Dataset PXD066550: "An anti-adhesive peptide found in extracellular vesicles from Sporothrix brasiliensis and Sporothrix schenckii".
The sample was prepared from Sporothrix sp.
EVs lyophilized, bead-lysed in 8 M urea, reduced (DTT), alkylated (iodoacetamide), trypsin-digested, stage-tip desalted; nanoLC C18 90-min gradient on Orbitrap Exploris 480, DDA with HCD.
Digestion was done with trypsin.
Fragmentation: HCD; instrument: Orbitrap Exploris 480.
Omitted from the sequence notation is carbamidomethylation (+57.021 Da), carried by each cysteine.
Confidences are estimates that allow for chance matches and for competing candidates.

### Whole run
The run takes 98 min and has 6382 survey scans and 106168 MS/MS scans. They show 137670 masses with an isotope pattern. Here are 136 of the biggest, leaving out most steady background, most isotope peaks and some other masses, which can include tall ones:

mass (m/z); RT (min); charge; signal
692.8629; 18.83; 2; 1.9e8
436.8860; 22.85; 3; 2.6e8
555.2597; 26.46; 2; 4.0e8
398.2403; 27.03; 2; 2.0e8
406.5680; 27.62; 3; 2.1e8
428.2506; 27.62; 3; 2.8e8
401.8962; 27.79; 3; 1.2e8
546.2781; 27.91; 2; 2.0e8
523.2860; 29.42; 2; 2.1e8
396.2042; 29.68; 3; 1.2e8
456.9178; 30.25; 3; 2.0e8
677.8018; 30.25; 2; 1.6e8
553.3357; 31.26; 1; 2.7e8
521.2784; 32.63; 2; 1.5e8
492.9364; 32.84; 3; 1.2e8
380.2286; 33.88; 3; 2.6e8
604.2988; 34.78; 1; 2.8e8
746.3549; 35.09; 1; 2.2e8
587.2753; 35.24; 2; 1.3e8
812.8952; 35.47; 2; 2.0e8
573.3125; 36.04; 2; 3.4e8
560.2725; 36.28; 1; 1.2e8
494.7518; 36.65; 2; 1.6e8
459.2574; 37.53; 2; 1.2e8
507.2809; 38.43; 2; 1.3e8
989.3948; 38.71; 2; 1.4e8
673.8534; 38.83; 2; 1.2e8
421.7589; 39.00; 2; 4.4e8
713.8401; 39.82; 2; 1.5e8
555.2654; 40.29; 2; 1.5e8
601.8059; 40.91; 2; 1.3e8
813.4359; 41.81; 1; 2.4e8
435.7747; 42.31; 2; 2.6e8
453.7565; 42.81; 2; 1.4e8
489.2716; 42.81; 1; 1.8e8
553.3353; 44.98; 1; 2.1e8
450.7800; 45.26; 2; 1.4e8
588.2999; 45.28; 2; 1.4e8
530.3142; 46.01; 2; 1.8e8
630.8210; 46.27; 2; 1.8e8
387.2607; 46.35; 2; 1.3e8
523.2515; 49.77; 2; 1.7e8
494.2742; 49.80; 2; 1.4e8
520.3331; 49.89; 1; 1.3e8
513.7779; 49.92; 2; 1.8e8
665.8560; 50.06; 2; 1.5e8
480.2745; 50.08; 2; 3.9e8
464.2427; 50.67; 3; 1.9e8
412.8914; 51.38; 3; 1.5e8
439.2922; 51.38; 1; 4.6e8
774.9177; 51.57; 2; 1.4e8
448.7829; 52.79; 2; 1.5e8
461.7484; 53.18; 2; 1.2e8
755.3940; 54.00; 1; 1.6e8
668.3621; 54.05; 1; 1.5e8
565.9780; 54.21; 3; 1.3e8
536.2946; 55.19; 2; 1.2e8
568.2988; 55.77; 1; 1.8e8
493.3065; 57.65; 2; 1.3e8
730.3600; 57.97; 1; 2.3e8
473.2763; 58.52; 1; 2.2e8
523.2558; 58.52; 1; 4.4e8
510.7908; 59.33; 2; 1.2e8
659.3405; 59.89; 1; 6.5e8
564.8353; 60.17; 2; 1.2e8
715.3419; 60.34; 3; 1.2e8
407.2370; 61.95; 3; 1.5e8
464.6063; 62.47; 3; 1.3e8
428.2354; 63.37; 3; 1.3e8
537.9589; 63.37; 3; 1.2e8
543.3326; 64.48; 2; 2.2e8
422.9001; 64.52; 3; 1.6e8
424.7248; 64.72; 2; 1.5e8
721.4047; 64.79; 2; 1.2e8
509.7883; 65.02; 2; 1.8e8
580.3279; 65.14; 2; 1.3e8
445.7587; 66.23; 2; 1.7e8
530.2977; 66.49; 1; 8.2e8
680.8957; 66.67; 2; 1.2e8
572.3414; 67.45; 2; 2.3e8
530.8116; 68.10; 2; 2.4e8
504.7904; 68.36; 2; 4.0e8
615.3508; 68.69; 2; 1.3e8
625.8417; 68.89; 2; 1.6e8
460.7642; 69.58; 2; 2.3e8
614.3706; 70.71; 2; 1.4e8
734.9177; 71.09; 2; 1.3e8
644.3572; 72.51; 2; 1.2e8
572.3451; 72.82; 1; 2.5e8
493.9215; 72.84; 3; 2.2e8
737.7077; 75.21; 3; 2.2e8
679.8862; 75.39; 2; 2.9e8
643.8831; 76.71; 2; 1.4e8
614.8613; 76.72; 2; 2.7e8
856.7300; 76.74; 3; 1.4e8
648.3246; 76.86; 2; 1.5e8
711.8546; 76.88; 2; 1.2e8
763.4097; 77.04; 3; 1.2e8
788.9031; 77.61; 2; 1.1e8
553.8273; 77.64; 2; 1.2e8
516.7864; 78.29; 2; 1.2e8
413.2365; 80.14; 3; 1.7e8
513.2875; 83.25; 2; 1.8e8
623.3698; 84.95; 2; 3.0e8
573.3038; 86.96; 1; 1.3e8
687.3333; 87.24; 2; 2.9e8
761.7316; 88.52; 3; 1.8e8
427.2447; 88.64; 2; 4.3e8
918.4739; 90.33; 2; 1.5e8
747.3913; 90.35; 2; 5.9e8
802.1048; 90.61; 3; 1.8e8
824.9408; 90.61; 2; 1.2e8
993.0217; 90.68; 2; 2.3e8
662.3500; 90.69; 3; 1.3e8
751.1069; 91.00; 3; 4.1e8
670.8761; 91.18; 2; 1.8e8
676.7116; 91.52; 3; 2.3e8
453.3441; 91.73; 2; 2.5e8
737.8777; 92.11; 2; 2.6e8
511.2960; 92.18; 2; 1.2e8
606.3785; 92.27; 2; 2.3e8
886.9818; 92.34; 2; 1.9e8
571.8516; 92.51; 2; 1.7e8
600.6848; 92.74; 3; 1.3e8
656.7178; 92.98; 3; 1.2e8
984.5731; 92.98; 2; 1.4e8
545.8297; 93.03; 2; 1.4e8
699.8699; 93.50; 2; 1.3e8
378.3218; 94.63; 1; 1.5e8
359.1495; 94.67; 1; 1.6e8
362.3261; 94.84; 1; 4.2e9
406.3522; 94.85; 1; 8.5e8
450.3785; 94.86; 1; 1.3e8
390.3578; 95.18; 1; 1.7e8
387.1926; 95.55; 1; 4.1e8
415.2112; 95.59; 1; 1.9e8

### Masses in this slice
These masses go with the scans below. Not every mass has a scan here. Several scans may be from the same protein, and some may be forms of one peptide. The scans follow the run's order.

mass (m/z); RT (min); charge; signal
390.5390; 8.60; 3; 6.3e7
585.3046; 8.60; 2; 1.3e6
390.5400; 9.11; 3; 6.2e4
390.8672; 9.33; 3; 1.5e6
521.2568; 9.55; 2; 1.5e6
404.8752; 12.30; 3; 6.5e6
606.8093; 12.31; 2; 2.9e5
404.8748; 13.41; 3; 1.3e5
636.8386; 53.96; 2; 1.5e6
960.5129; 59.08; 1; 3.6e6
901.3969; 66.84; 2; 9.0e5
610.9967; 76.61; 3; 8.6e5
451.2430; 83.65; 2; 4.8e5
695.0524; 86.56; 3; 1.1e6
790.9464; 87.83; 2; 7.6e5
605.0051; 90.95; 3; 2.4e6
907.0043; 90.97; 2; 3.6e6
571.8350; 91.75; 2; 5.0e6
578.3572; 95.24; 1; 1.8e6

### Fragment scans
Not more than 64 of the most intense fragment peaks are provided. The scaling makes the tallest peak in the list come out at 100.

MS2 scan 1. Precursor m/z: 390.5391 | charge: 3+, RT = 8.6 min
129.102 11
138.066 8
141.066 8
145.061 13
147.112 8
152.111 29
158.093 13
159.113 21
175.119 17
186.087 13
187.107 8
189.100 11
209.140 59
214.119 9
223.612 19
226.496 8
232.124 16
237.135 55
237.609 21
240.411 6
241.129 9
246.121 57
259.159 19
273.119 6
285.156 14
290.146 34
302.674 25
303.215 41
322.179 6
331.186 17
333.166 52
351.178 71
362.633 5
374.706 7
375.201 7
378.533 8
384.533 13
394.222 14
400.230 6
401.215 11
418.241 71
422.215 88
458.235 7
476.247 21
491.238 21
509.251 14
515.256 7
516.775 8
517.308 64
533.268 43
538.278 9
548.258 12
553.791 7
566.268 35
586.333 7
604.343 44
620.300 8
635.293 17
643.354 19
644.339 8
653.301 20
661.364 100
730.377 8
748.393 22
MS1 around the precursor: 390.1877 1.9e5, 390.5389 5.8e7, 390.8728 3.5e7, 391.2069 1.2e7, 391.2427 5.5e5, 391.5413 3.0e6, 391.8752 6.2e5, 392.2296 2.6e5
Sequence: HVNASGSVDRK
Confidence: 99%
Ions assigned: {"661.364": "y(6)", "422.215": "b(4)", "418.241": "y(3)", "351.178": "b(3)", "517.308": "y(4)", "209.140": "a(2)", "246.121": "b(5)-H2O²⁺", "237.135": "b(2)", "333.166": "b(3)-H2O", "604.343": "y(5)", "303.215": "y(2)", "566.268": "b(6)", "152.111": "y(2)²⁺", "302.674": "y(5)²⁺", "748.393": "y(7)", "491.238": "b(5)-H2O", "159.113": "int. SV-CO", "653.301": "b(7)", "259.159": "y(4)²⁺", "643.354": "y(6)-H2O", "331.186": "y(6)²⁺", "635.293": "b(7)-H2O", "285.156": "int. VNA", "509.251": "b(5)", "394.222": "a(4)", "158.093": "int. NA-CO", "186.087": "int. NA", "145.061": "int. SG", "384.533": "prec-H2O³⁺", "548.258": "b(6)-H2O", "401.215": "y(3)-NH3", "129.102": "y(1)-H2O", "214.119": "int. VN", "644.339": "y(6)-NH3", "730.377": "y(7)-H2O", "516.775": "y(10)²⁺", "147.112": "y(1)", "187.107": "int. SV", "586.333": "y(5)-H2O", "458.235": "y(9)-H2O²⁺", "374.706": "y(7)²⁺", "322.179": "y(6)-H2O²⁺", "400.230": "y(3)-H2O", "273.119": "int. NAS"}

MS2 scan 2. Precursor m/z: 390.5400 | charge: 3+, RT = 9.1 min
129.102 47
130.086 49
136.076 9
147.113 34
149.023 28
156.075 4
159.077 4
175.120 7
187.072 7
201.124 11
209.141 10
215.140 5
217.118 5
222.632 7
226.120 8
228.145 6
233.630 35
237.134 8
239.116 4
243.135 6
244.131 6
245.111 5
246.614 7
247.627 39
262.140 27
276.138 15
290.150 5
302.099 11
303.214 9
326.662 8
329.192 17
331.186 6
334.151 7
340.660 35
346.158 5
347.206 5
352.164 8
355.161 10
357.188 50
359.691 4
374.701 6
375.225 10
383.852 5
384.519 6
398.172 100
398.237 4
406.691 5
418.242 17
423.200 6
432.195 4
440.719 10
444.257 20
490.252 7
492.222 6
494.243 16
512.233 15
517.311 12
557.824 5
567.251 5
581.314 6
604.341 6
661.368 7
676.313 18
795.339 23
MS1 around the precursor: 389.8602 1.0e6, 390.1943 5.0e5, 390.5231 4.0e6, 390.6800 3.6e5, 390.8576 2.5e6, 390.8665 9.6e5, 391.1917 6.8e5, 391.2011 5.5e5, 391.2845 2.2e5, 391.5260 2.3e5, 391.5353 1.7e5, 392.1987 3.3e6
The same precursor as scan 1. Recurring here: that scan's y(1), y(2), y(3), y(4), y(5), y(6), y(6)²⁺ and y(7)²⁺.
Sequence: HVNASGSVDRK
Confidence: 99%
Ions assigned: {"130.086": "y(1)-NH3", "129.102": "y(1)-H2O", "147.113": "y(1)", "418.242": "y(3)", "517.311": "y(4)", "209.141": "a(2)", "303.214": "y(2)", "226.120": "int. GSV-H2O", "237.134": "b(2)", "661.368": "y(6)", "246.614": "b(5)-NH3²⁺", "334.151": "b(3)-NH3", "604.341": "y(5)", "244.131": "int. GSV", "374.701": "y(7)²⁺", "331.186": "y(6)²⁺", "492.222": "b(5)-NH3"}

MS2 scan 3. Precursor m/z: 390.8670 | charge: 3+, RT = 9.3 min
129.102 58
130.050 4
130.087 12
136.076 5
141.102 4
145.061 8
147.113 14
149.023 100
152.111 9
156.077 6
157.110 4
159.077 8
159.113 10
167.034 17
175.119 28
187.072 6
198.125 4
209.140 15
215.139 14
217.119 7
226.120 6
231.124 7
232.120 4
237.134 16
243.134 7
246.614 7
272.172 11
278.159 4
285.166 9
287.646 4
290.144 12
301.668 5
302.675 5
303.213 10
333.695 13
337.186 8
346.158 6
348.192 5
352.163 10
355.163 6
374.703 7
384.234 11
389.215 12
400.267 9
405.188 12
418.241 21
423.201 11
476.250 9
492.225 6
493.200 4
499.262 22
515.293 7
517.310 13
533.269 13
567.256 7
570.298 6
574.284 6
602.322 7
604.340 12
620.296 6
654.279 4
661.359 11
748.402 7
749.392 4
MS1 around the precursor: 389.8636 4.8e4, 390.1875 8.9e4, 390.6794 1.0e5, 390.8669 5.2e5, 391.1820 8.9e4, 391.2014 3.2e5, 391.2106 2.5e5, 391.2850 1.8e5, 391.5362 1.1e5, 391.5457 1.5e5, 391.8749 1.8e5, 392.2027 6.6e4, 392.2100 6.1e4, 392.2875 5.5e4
Sequence: HVDASGSVDRK
Confidence: 99%
Ions assigned: {"129.102": "y(1)-H2O", "418.241": "y(3)", "237.134": "b(2)", "209.140": "a(2)", "147.113": "y(1)", "517.310": "y(4)", "405.188": "b(4)-H2O", "130.087": "y(1)-NH3", "604.340": "y(5)", "661.359": "y(6)", "423.201": "b(4)", "303.213": "y(2)", "352.163": "b(3)", "152.111": "y(2)²⁺", "374.703": "y(7)²⁺", "567.256": "b(6)", "246.614": "b(5)-H2O²⁺", "748.402": "y(7)", "492.225": "b(5)-H2O", "302.675": "y(5)²⁺", "654.279": "b(7)"}

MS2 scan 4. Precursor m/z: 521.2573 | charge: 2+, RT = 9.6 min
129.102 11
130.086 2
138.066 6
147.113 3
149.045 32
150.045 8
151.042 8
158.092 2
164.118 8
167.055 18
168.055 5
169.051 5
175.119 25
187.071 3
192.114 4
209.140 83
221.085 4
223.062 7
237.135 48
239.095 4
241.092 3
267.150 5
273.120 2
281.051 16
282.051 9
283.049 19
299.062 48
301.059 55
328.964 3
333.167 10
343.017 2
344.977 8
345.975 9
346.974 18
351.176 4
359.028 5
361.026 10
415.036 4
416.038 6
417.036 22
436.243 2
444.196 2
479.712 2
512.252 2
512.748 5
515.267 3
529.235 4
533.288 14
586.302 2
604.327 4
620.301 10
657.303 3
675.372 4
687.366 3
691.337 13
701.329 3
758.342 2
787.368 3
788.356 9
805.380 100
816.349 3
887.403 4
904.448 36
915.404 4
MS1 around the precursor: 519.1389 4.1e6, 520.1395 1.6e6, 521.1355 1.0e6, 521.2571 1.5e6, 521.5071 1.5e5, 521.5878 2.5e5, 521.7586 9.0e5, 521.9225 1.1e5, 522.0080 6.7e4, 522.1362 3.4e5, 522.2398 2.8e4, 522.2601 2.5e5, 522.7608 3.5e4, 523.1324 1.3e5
Against scan 1, the neutral mass is about 128.10 Da lighter. Shared peaks include that scan's b(2) and b(3). Moved by the same mass: that scan's y(2) to 175.119 (y(1) here), y(7) to 620.301 (y(6) here).
Sequence: HVNASGSVDR
Confidence: 99%
Ions assigned: {"805.380": "y(8)", "209.140": "a(2)", "237.135": "b(2)", "904.448": "y(9)", "175.119": "y(1)", "691.337": "y(7)", "620.301": "y(6)", "333.167": "b(3)-H2O", "788.356": "y(8)-NH3", "512.748": "prec-NH3²⁺", "351.176": "b(3)", "787.368": "y(8)-H2O", "273.120": "y(2)-NH3", "512.252": "prec-H2O²⁺", "158.092": "y(1)-NH3"}

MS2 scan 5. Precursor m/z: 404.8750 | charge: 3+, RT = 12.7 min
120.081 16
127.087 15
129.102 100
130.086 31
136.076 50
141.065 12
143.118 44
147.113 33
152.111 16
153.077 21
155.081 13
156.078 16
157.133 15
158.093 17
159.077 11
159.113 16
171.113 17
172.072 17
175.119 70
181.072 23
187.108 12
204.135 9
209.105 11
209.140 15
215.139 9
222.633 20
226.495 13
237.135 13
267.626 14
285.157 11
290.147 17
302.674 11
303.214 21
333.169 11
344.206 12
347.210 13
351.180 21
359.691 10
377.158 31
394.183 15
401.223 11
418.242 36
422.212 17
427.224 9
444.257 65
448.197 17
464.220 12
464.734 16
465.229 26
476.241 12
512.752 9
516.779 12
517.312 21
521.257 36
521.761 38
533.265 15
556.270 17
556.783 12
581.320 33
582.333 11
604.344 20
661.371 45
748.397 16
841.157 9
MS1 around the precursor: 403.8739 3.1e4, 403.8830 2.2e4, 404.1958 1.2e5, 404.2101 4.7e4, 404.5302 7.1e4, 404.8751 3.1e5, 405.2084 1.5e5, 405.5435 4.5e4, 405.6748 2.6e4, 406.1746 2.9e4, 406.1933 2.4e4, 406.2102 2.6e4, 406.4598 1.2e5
Against scan 2, the neutral mass is about 43.00 Da heavier. The peaks in common include scan 2's y(1), y(2), y(3), y(4), y(5) and y(6).
Sequence: (+43.01)-HVNASGSVDRK
Confidence: 90%
Ions assigned: {"129.102": "y(1)-H2O", "661.371": "y(6)", "418.242": "y(3)", "147.113": "y(1)", "130.086": "y(1)-NH3", "377.158": "b(3)-NH3", "465.229": "b(4)", "181.072": "b(1)", "153.077": "a(1)", "303.214": "y(2)", "517.312": "y(4)", "604.344": "y(5)", "448.197": "b(4)-NH3", "748.397": "y(7)", "152.111": "y(2)²⁺", "394.183": "b(3)", "267.626": "b(5)-H2O²⁺", "516.779": "y(10)²⁺", "285.157": "int. VNA", "302.674": "y(5)²⁺"}

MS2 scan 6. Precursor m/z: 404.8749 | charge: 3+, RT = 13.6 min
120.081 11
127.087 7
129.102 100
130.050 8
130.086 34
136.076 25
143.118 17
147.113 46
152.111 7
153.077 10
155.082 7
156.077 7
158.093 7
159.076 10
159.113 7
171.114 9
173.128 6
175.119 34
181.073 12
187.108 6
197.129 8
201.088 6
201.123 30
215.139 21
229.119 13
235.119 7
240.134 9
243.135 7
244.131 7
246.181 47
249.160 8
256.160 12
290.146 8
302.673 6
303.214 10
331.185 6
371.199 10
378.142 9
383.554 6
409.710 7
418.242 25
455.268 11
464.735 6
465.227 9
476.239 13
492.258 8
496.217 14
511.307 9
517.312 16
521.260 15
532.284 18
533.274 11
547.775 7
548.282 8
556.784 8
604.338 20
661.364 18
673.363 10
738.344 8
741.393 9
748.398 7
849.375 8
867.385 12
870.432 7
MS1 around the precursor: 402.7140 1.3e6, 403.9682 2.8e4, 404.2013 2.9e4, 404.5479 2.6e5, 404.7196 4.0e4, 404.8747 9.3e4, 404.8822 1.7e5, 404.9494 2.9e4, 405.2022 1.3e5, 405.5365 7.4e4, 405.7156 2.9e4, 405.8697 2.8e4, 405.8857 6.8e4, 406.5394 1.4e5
Same precursor as scan 5. Recurring here: that scan's y(2), y(2)²⁺, y(3), y(4), y(5), y(5)²⁺, y(6) and y(7).
Sequence: (+43.01)-HVNASGSVDRK
Confidence: 90%
Ions assigned: {"129.102": "y(1)-H2O", "147.113": "y(1)", "130.086": "y(1)-NH3", "418.242": "y(3)", "604.338": "y(5)", "661.364": "y(6)", "517.312": "y(4)", "181.073": "b(1)", "153.077": "a(1)", "303.214": "y(2)", "465.227": "b(4)", "152.111": "y(2)²⁺", "748.398": "y(7)", "244.131": "int. GSV", "331.185": "y(6)²⁺", "302.673": "y(5)²⁺"}

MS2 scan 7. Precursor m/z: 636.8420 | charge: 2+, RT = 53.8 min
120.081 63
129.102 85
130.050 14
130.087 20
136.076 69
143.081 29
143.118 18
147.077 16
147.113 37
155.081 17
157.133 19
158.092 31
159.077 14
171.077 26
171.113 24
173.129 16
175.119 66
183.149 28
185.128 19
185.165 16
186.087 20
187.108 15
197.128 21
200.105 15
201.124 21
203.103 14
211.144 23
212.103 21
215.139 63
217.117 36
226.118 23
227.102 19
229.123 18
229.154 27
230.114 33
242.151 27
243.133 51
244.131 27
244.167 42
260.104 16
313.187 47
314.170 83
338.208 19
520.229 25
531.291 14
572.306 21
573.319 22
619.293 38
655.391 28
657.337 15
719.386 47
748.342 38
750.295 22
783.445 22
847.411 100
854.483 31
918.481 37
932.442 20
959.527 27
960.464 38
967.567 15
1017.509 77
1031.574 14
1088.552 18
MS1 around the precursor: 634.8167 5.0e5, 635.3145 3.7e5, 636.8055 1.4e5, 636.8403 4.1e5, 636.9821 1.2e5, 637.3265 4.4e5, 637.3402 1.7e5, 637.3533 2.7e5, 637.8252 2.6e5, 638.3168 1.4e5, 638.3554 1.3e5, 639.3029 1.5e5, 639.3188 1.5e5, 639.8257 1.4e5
Sequence: AAIGIVEVDEEK
Confidence: 99%
Ions assigned: {"847.411": "y(7)", "129.102": "y(1)-H2O", "1017.509": "y(9)", "313.187": "b(4)", "619.293": "y(5)", "748.342": "y(6)", "147.113": "y(1)", "143.081": "b(2)", "242.151": "int. AIG", "520.229": "y(4)", "130.087": "y(1)-NH3"}

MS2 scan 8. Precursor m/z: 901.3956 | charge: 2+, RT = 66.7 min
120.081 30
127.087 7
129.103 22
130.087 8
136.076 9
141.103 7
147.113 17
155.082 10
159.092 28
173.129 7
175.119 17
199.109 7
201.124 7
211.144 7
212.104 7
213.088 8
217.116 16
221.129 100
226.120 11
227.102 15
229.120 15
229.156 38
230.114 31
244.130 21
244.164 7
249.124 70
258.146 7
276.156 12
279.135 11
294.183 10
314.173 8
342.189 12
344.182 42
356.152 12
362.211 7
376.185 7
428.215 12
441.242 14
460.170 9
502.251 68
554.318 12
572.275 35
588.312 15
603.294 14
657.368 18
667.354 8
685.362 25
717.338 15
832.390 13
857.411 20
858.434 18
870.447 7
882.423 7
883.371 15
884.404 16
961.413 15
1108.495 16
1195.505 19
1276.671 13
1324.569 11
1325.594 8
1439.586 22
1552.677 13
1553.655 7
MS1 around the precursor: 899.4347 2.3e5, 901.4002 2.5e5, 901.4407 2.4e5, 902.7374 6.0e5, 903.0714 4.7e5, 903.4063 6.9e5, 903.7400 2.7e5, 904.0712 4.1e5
Sequence: TFLDESFEDNTPEEK isolated at M+1
Confidence: 99%
Ions assigned: {"221.129": "a(2)", "249.124": "b(2)", "502.251": "y(4)", "120.081": "F immonium", "1439.586": "y(12)", "129.103": "y(1)-H2O", "1195.505": "y(10)", "147.113": "y(1)", "1108.495": "y(9)", "961.413": "y(8)", "717.338": "y(6)", "603.294": "y(5)", "1552.677": "y(13)", "276.156": "y(2)", "1324.569": "y(11)", "460.170": "int. EDNT", "130.087": "y(1)-NH3", "362.211": "b(3)", "258.146": "y(2)-H2O", "376.185": "int. FLD"}

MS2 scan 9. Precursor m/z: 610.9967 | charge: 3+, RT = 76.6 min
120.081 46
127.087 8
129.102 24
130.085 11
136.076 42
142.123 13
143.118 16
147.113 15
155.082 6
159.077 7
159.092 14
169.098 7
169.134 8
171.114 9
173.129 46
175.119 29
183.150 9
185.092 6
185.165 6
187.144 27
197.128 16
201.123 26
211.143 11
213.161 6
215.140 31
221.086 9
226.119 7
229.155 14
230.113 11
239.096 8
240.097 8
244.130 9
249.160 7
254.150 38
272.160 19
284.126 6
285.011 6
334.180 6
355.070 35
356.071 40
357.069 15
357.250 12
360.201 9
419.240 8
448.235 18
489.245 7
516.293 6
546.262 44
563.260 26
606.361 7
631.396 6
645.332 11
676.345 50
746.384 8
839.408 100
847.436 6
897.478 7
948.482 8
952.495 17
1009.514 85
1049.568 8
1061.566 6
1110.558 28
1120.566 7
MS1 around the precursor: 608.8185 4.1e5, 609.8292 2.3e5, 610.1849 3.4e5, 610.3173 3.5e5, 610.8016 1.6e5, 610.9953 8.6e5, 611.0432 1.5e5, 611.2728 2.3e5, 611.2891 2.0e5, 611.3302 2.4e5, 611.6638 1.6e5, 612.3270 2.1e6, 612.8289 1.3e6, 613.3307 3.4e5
Sequence: SLLAFHTLTTTVADANR
Confidence: 98%
Ions assigned: {"173.129": "a(2)", "120.081": "F immonium", "546.262": "y(5)", "254.150": "int. TVA-H2O", "175.119": "y(1)", "201.123": "b(2)", "272.160": "int. TVA", "645.332": "y(6)", "360.201": "y(3)", "948.482": "y(9)", "746.384": "y(7)", "847.436": "y(8)", "1061.566": "y(10)"}

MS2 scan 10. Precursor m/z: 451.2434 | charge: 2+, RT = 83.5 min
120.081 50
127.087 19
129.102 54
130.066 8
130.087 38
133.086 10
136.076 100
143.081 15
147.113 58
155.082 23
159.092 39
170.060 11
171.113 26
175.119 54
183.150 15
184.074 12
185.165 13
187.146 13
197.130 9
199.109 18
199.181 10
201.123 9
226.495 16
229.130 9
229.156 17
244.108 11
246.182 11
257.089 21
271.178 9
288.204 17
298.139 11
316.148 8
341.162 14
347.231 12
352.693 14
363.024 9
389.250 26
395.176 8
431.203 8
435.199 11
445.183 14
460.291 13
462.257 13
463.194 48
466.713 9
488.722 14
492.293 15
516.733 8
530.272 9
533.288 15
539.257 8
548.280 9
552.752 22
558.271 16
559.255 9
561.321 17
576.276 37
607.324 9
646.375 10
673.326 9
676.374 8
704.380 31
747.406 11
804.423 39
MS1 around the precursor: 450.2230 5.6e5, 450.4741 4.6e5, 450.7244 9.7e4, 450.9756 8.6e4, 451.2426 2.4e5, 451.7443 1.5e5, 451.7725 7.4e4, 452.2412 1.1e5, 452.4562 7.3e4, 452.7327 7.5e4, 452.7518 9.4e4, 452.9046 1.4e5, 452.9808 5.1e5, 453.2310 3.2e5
Sequence: PGWVDTVK
Confidence: 99%
Ions assigned: {"147.113": "y(1)", "129.102": "y(1)-H2O", "159.092": "W immonium", "804.423": "y(7)", "130.087": "y(1)-NH3", "155.082": "b(2)", "127.087": "a(2)", "229.156": "y(2)-NH3", "561.321": "y(5)", "341.162": "b(3)", "462.257": "y(4)", "347.231": "y(3)", "246.182": "y(2)", "747.406": "y(6)", "298.139": "int. VDT-H2O", "316.148": "int. VDT"}

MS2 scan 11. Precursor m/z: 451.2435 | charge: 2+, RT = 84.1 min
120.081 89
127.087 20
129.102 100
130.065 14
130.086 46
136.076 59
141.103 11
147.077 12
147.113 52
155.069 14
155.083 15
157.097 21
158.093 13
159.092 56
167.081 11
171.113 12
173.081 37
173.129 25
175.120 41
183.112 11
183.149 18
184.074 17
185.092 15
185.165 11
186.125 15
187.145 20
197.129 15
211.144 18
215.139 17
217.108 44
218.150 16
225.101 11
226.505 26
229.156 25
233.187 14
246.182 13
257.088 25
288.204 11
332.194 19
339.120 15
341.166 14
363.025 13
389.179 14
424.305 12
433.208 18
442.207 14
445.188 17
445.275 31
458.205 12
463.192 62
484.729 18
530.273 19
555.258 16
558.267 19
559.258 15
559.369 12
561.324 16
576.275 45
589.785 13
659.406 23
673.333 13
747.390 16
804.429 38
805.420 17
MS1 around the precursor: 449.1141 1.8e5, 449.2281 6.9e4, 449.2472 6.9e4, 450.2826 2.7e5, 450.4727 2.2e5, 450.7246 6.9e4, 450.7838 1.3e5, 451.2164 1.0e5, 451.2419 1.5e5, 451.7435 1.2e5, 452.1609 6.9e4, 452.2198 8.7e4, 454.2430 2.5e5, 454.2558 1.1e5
The same precursor as scan 10. Shared peaks include scan 10's b(2), b(3), y(1), y(2), y(5), y(6) and y(7).
Sequence: PGWVDTVK
Confidence: 99%
Ions assigned: {"129.102": "y(1)-H2O", "159.092": "W immonium", "147.113": "y(1)", "130.086": "y(1)-NH3", "804.429": "y(7)", "229.156": "y(2)-NH3", "127.087": "a(2)", "555.258": "b(5)", "561.324": "y(5)", "747.390": "y(6)", "155.083": "b(2)", "341.166": "b(3)", "246.182": "y(2)", "458.205": "int. GWVD"}

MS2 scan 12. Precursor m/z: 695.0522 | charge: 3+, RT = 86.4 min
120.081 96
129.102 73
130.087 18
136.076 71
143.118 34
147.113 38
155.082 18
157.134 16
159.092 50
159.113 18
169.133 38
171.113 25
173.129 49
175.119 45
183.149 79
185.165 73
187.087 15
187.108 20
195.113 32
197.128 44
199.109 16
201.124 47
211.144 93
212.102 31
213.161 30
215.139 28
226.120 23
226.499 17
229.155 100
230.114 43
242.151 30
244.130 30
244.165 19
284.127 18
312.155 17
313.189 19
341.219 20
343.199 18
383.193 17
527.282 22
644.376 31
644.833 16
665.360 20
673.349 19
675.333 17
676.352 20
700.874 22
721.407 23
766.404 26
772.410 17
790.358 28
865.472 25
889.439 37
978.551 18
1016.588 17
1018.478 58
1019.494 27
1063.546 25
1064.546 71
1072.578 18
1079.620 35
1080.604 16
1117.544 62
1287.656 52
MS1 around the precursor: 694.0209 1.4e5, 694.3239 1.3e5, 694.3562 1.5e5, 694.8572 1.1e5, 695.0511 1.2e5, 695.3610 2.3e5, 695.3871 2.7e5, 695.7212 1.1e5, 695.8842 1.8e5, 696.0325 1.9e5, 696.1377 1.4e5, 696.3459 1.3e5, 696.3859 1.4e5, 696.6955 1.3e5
Sequence: VLQSLAAIGIVEVDEEKGGR
Confidence: 99%
Ions assigned: {"185.165": "a(2)", "1117.544": "y(10)", "1018.478": "y(9)", "1287.656": "y(12)", "175.119": "y(1)", "889.439": "y(8)", "242.151": "int. AIG", "213.161": "b(2)", "700.874": "y(13)²⁺", "341.219": "b(3)", "313.189": "int. AAIG", "343.199": "int. SLAA"}

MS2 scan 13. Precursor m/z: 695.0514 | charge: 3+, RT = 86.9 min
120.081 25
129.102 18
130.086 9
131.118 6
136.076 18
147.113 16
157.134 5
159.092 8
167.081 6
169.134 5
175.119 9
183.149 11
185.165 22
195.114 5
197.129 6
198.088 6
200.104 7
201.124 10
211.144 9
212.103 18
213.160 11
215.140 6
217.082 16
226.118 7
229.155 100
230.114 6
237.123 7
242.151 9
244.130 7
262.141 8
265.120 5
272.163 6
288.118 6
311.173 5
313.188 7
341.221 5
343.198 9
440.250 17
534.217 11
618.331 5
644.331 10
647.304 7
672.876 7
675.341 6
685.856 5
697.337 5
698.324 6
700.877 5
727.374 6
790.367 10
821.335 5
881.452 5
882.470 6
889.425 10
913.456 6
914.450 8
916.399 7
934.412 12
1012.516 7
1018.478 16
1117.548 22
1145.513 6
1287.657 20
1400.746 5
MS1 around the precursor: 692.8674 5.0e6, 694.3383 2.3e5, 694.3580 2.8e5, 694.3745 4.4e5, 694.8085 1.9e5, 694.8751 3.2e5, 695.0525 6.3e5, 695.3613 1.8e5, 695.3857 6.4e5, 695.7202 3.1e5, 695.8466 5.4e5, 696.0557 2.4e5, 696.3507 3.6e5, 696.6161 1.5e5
The same precursor as scan 12. Recurring here: scan 12's b(2), b(3), y(1), y(8), y(9), y(10), y(12) and y(13)²⁺.
Sequence: VLQSLAAIGIVEVDEEKGGR
Confidence: 99%
Ions assigned: {"185.165": "a(2)", "1117.548": "y(10)", "1287.657": "y(12)", "1018.478": "y(9)", "213.160": "b(2)", "790.367": "y(7)", "889.425": "y(8)", "644.331": "y(12)²⁺", "175.119": "y(1)", "343.198": "int. SLAA", "242.151": "int. AIG", "313.188": "int. AAIG", "675.341": "y(6)", "727.374": "y(14)-H2O²⁺", "272.163": "int. SLA", "700.877": "y(13)²⁺", "341.221": "b(3)", "1400.746": "y(13)"}

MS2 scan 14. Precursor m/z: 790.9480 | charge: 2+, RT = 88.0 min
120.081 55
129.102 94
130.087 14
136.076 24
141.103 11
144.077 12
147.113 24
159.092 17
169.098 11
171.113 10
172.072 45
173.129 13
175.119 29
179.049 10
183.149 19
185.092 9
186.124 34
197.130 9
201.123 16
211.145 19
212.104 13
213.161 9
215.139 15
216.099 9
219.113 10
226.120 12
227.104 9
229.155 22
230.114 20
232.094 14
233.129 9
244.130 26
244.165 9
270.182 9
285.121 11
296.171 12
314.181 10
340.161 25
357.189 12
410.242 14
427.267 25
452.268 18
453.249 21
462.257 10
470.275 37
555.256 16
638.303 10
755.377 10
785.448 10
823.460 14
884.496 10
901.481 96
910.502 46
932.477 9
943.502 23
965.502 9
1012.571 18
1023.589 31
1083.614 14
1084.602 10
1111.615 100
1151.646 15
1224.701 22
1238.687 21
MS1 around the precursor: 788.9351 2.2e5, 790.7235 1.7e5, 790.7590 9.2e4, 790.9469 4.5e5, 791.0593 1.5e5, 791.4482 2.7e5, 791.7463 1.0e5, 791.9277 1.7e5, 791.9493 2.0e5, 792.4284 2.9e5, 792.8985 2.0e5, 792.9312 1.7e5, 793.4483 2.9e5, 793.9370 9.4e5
Sequence: (+43.01)-QGKLPIPGWVDTVK
Confidence: 40%
Other possibilities: other, probability 60%
Ions assigned: {"1111.615": "y(10)", "901.481": "y(8)", "129.102": "y(1)-H2O", "172.072": "b(1)", "470.275": "b(4)", "340.161": "b(3)-NH3", "147.113": "y(1)", "229.155": "y(2)-NH3", "1224.701": "y(11)", "453.249": "b(4)-NH3", "159.092": "W immonium", "555.256": "int. PGWVD", "130.087": "y(1)-NH3", "144.077": "a(1)", "357.189": "b(3)", "462.257": "y(4)"}

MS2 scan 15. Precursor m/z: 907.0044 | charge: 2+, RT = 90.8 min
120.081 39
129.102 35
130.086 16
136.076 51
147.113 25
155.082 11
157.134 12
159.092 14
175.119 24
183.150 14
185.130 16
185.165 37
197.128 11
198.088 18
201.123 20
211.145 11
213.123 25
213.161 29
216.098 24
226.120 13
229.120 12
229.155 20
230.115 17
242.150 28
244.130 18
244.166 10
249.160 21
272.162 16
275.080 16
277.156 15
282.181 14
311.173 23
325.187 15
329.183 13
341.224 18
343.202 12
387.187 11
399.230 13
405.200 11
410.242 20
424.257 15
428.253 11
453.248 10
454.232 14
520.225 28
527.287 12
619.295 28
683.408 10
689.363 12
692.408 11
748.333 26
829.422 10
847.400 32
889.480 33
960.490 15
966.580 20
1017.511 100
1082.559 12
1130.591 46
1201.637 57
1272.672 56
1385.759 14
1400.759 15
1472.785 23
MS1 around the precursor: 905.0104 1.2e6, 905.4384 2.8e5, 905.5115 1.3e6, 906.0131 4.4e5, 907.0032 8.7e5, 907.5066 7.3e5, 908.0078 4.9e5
Relative to scan 13, this peptide measures about 270.14 Da lighter. Shared peaks include scan 13's b(2) and b(3). Moved by the same mass: that scan's y(6) to 405.200 (y(3) here), y(7) to 520.225 (y(4) here), y(8) to 619.295 (y(5) here), y(9) to 748.333 (y(6) here), y(10) to 847.400 (y(7) here).
Sequence: VLQSLAAIGIVEVDEEK
Confidence: 99%
Ions assigned: {"1017.511": "y(9)", "1201.637": "y(11)", "1272.672": "y(12)", "1130.591": "y(10)", "185.165": "a(2)", "129.102": "y(1)-H2O", "847.400": "y(7)", "213.161": "b(2)", "242.150": "int. LQ", "619.295": "y(5)", "520.225": "y(4)", "748.333": "y(6)", "147.113": "y(1)", "216.098": "int. QS", "311.173": "int. LQS-H2O", "1472.785": "y(14)", "201.123": "int. SL", "410.242": "b(4)-H2O", "341.224": "b(3)", "198.088": "int. QS-H2O", "130.086": "y(1)-NH3", "272.162": "int. SLA", "185.130": "int. LA", "960.490": "y(8)", "1385.759": "y(13)", "329.183": "int. LQS", "229.120": "int. VE", "157.134": "int. LA-CO", "387.187": "y(3)-H2O", "428.253": "b(4)", "405.200": "y(3)", "683.408": "b(7)"}

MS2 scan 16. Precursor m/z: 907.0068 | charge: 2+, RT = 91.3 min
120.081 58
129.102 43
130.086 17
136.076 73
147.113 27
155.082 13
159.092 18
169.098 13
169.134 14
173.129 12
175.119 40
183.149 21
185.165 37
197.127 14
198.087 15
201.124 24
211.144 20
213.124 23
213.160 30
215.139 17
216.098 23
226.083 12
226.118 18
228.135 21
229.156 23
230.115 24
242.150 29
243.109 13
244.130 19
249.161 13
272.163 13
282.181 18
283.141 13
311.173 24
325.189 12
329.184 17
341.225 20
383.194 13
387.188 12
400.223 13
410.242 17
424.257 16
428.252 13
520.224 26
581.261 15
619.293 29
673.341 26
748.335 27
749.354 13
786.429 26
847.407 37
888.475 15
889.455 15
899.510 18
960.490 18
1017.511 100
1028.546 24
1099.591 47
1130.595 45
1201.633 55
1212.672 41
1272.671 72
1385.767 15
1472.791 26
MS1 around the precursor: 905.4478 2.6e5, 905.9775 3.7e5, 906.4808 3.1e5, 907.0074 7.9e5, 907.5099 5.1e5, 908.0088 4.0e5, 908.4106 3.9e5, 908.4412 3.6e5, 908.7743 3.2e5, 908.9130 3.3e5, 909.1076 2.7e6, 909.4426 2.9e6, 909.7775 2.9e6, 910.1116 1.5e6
Same precursor as scan 15. Shared peaks include that scan's y(7), y(8), y(9), y(10), y(11), y(12), y(13) and y(14).
Sequence: VLQSLAAIGIVEVDEEK
Confidence: 99%
Ions assigned: {"1017.511": "y(9)", "1272.671": "y(12)", "1201.633": "y(11)", "1130.595": "y(10)", "129.102": "y(1)-H2O", "847.407": "y(7)", "185.165": "a(2)", "213.160": "b(2)", "619.293": "y(5)", "242.150": "int. AIG", "147.113": "y(1)", "748.335": "y(6)", "520.224": "y(4)", "1472.791": "y(14)", "311.173": "int. LQS-H2O", "960.490": "y(8)", "410.242": "b(4)-H2O", "329.184": "int. LQS", "130.086": "y(1)-NH3", "1385.767": "y(13)", "428.252": "b(4)", "272.163": "int. SLA", "387.188": "y(3)-H2O"}

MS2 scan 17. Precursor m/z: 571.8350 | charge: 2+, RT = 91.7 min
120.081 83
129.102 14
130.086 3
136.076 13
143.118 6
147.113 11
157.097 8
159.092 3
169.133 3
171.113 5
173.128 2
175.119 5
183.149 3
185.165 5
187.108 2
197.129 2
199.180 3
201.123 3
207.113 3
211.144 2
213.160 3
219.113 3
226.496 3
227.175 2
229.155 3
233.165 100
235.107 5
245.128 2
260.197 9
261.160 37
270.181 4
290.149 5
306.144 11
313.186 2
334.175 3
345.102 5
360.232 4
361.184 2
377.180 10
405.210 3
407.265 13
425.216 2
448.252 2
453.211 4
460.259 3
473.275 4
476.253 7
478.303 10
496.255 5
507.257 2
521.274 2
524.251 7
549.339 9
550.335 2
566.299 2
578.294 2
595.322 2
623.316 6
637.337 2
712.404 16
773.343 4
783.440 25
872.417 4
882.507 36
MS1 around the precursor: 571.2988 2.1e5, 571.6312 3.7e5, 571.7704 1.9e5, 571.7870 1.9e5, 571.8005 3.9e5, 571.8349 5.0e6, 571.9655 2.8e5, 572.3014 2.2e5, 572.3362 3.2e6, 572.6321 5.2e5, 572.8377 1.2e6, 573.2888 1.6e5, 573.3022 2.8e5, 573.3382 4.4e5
Sequence: FIVAYAAFLK
Confidence: 99%
Ions assigned: {"233.165": "a(2)", "120.081": "F immonium", "261.160": "b(2)", "882.507": "y(8)", "783.440": "y(7)", "712.404": "y(6)", "129.102": "y(1)-H2O", "407.265": "y(3)", "136.076": "Y immonium", "147.113": "y(1)", "306.144": "int. AYA", "478.303": "y(4)", "377.180": "int. AYAA", "549.339": "y(5)", "260.197": "y(2)", "143.118": "int. VA-CO", "290.149": "int. AAF", "185.165": "int. IV-CO", "171.113": "int. VA", "235.107": "int. AY", "360.232": "b(3)", "453.211": "int. YAAF", "130.086": "y(1)-NH3", "334.175": "int. VAY", "207.113": "int. AY-CO", "213.160": "int. IV", "219.113": "int. AF", "405.210": "int. VAYA"}

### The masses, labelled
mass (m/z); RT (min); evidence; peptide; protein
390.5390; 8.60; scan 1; HVNASGSVDRK; RPS19A
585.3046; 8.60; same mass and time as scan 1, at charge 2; HVNASGSVDRK; RPS19A
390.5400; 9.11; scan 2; HVNASGSVDRK; RPS19A
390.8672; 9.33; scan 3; HVDASGSVDRK; RPS19A (or a close relative)
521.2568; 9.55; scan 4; HVNASGSVDR; RPS19A
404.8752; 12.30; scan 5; (+43.01)-HVNASGSVDRK; RPS19A
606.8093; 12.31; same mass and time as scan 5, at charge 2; (+43.01)-HVNASGSVDRK; RPS19A
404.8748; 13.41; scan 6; (+43.01)-HVNASGSVDRK; RPS19A
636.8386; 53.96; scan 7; AAIGIVEVDEEK; RPS19A
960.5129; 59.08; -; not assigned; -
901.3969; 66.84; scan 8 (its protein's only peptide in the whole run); TFLDESFEDNTPEEK isolated at M+1; Xpg i-region protein (A0ABP0BGH0) (rests on one peptide)
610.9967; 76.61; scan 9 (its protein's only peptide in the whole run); SLLAFHTLTTTVADANR; Xpg i-region protein (A0ABP0BGH0) (rests on one peptide)
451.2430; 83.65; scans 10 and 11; PGWVDTVK; RPS19A
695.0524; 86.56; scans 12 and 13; VLQSLAAIGIVEVDEEKGGR; RPS19A
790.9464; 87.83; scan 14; (+43.01)-QGKLPIPGWVDTVK (only a guess); RPS19A, if the peptide is right
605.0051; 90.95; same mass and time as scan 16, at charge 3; VLQSLAAIGIVEVDEEK; RPS19A
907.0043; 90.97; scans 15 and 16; VLQSLAAIGIVEVDEEK; RPS19A
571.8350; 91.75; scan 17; FIVAYAAFLK; RPS19A
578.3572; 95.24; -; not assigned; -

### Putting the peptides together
- Scans 1, 2, 3, 4, 5, 6, 7, 10, 11, 12, 13, 15, 16 and 17: 8 peptides of Protein component of the small (40S) ribosomal subunit (RPS19A, A0ABP0DZG7, Sporothrix epigloea). These scans cover residues 14-23, 31-38 and 92-122 of its 152 residues. 1 of the peptides could also come from a close relative. Scan 14 may belong here too.
- Scans 8 and 9: 2 peptides of Xpg i-region protein (SEUCBS140593_003652, A0ABP0BGH0, Sporothrix eucalyptigena). These scans cover residues 603-619 and 665-679 of its 742 residues.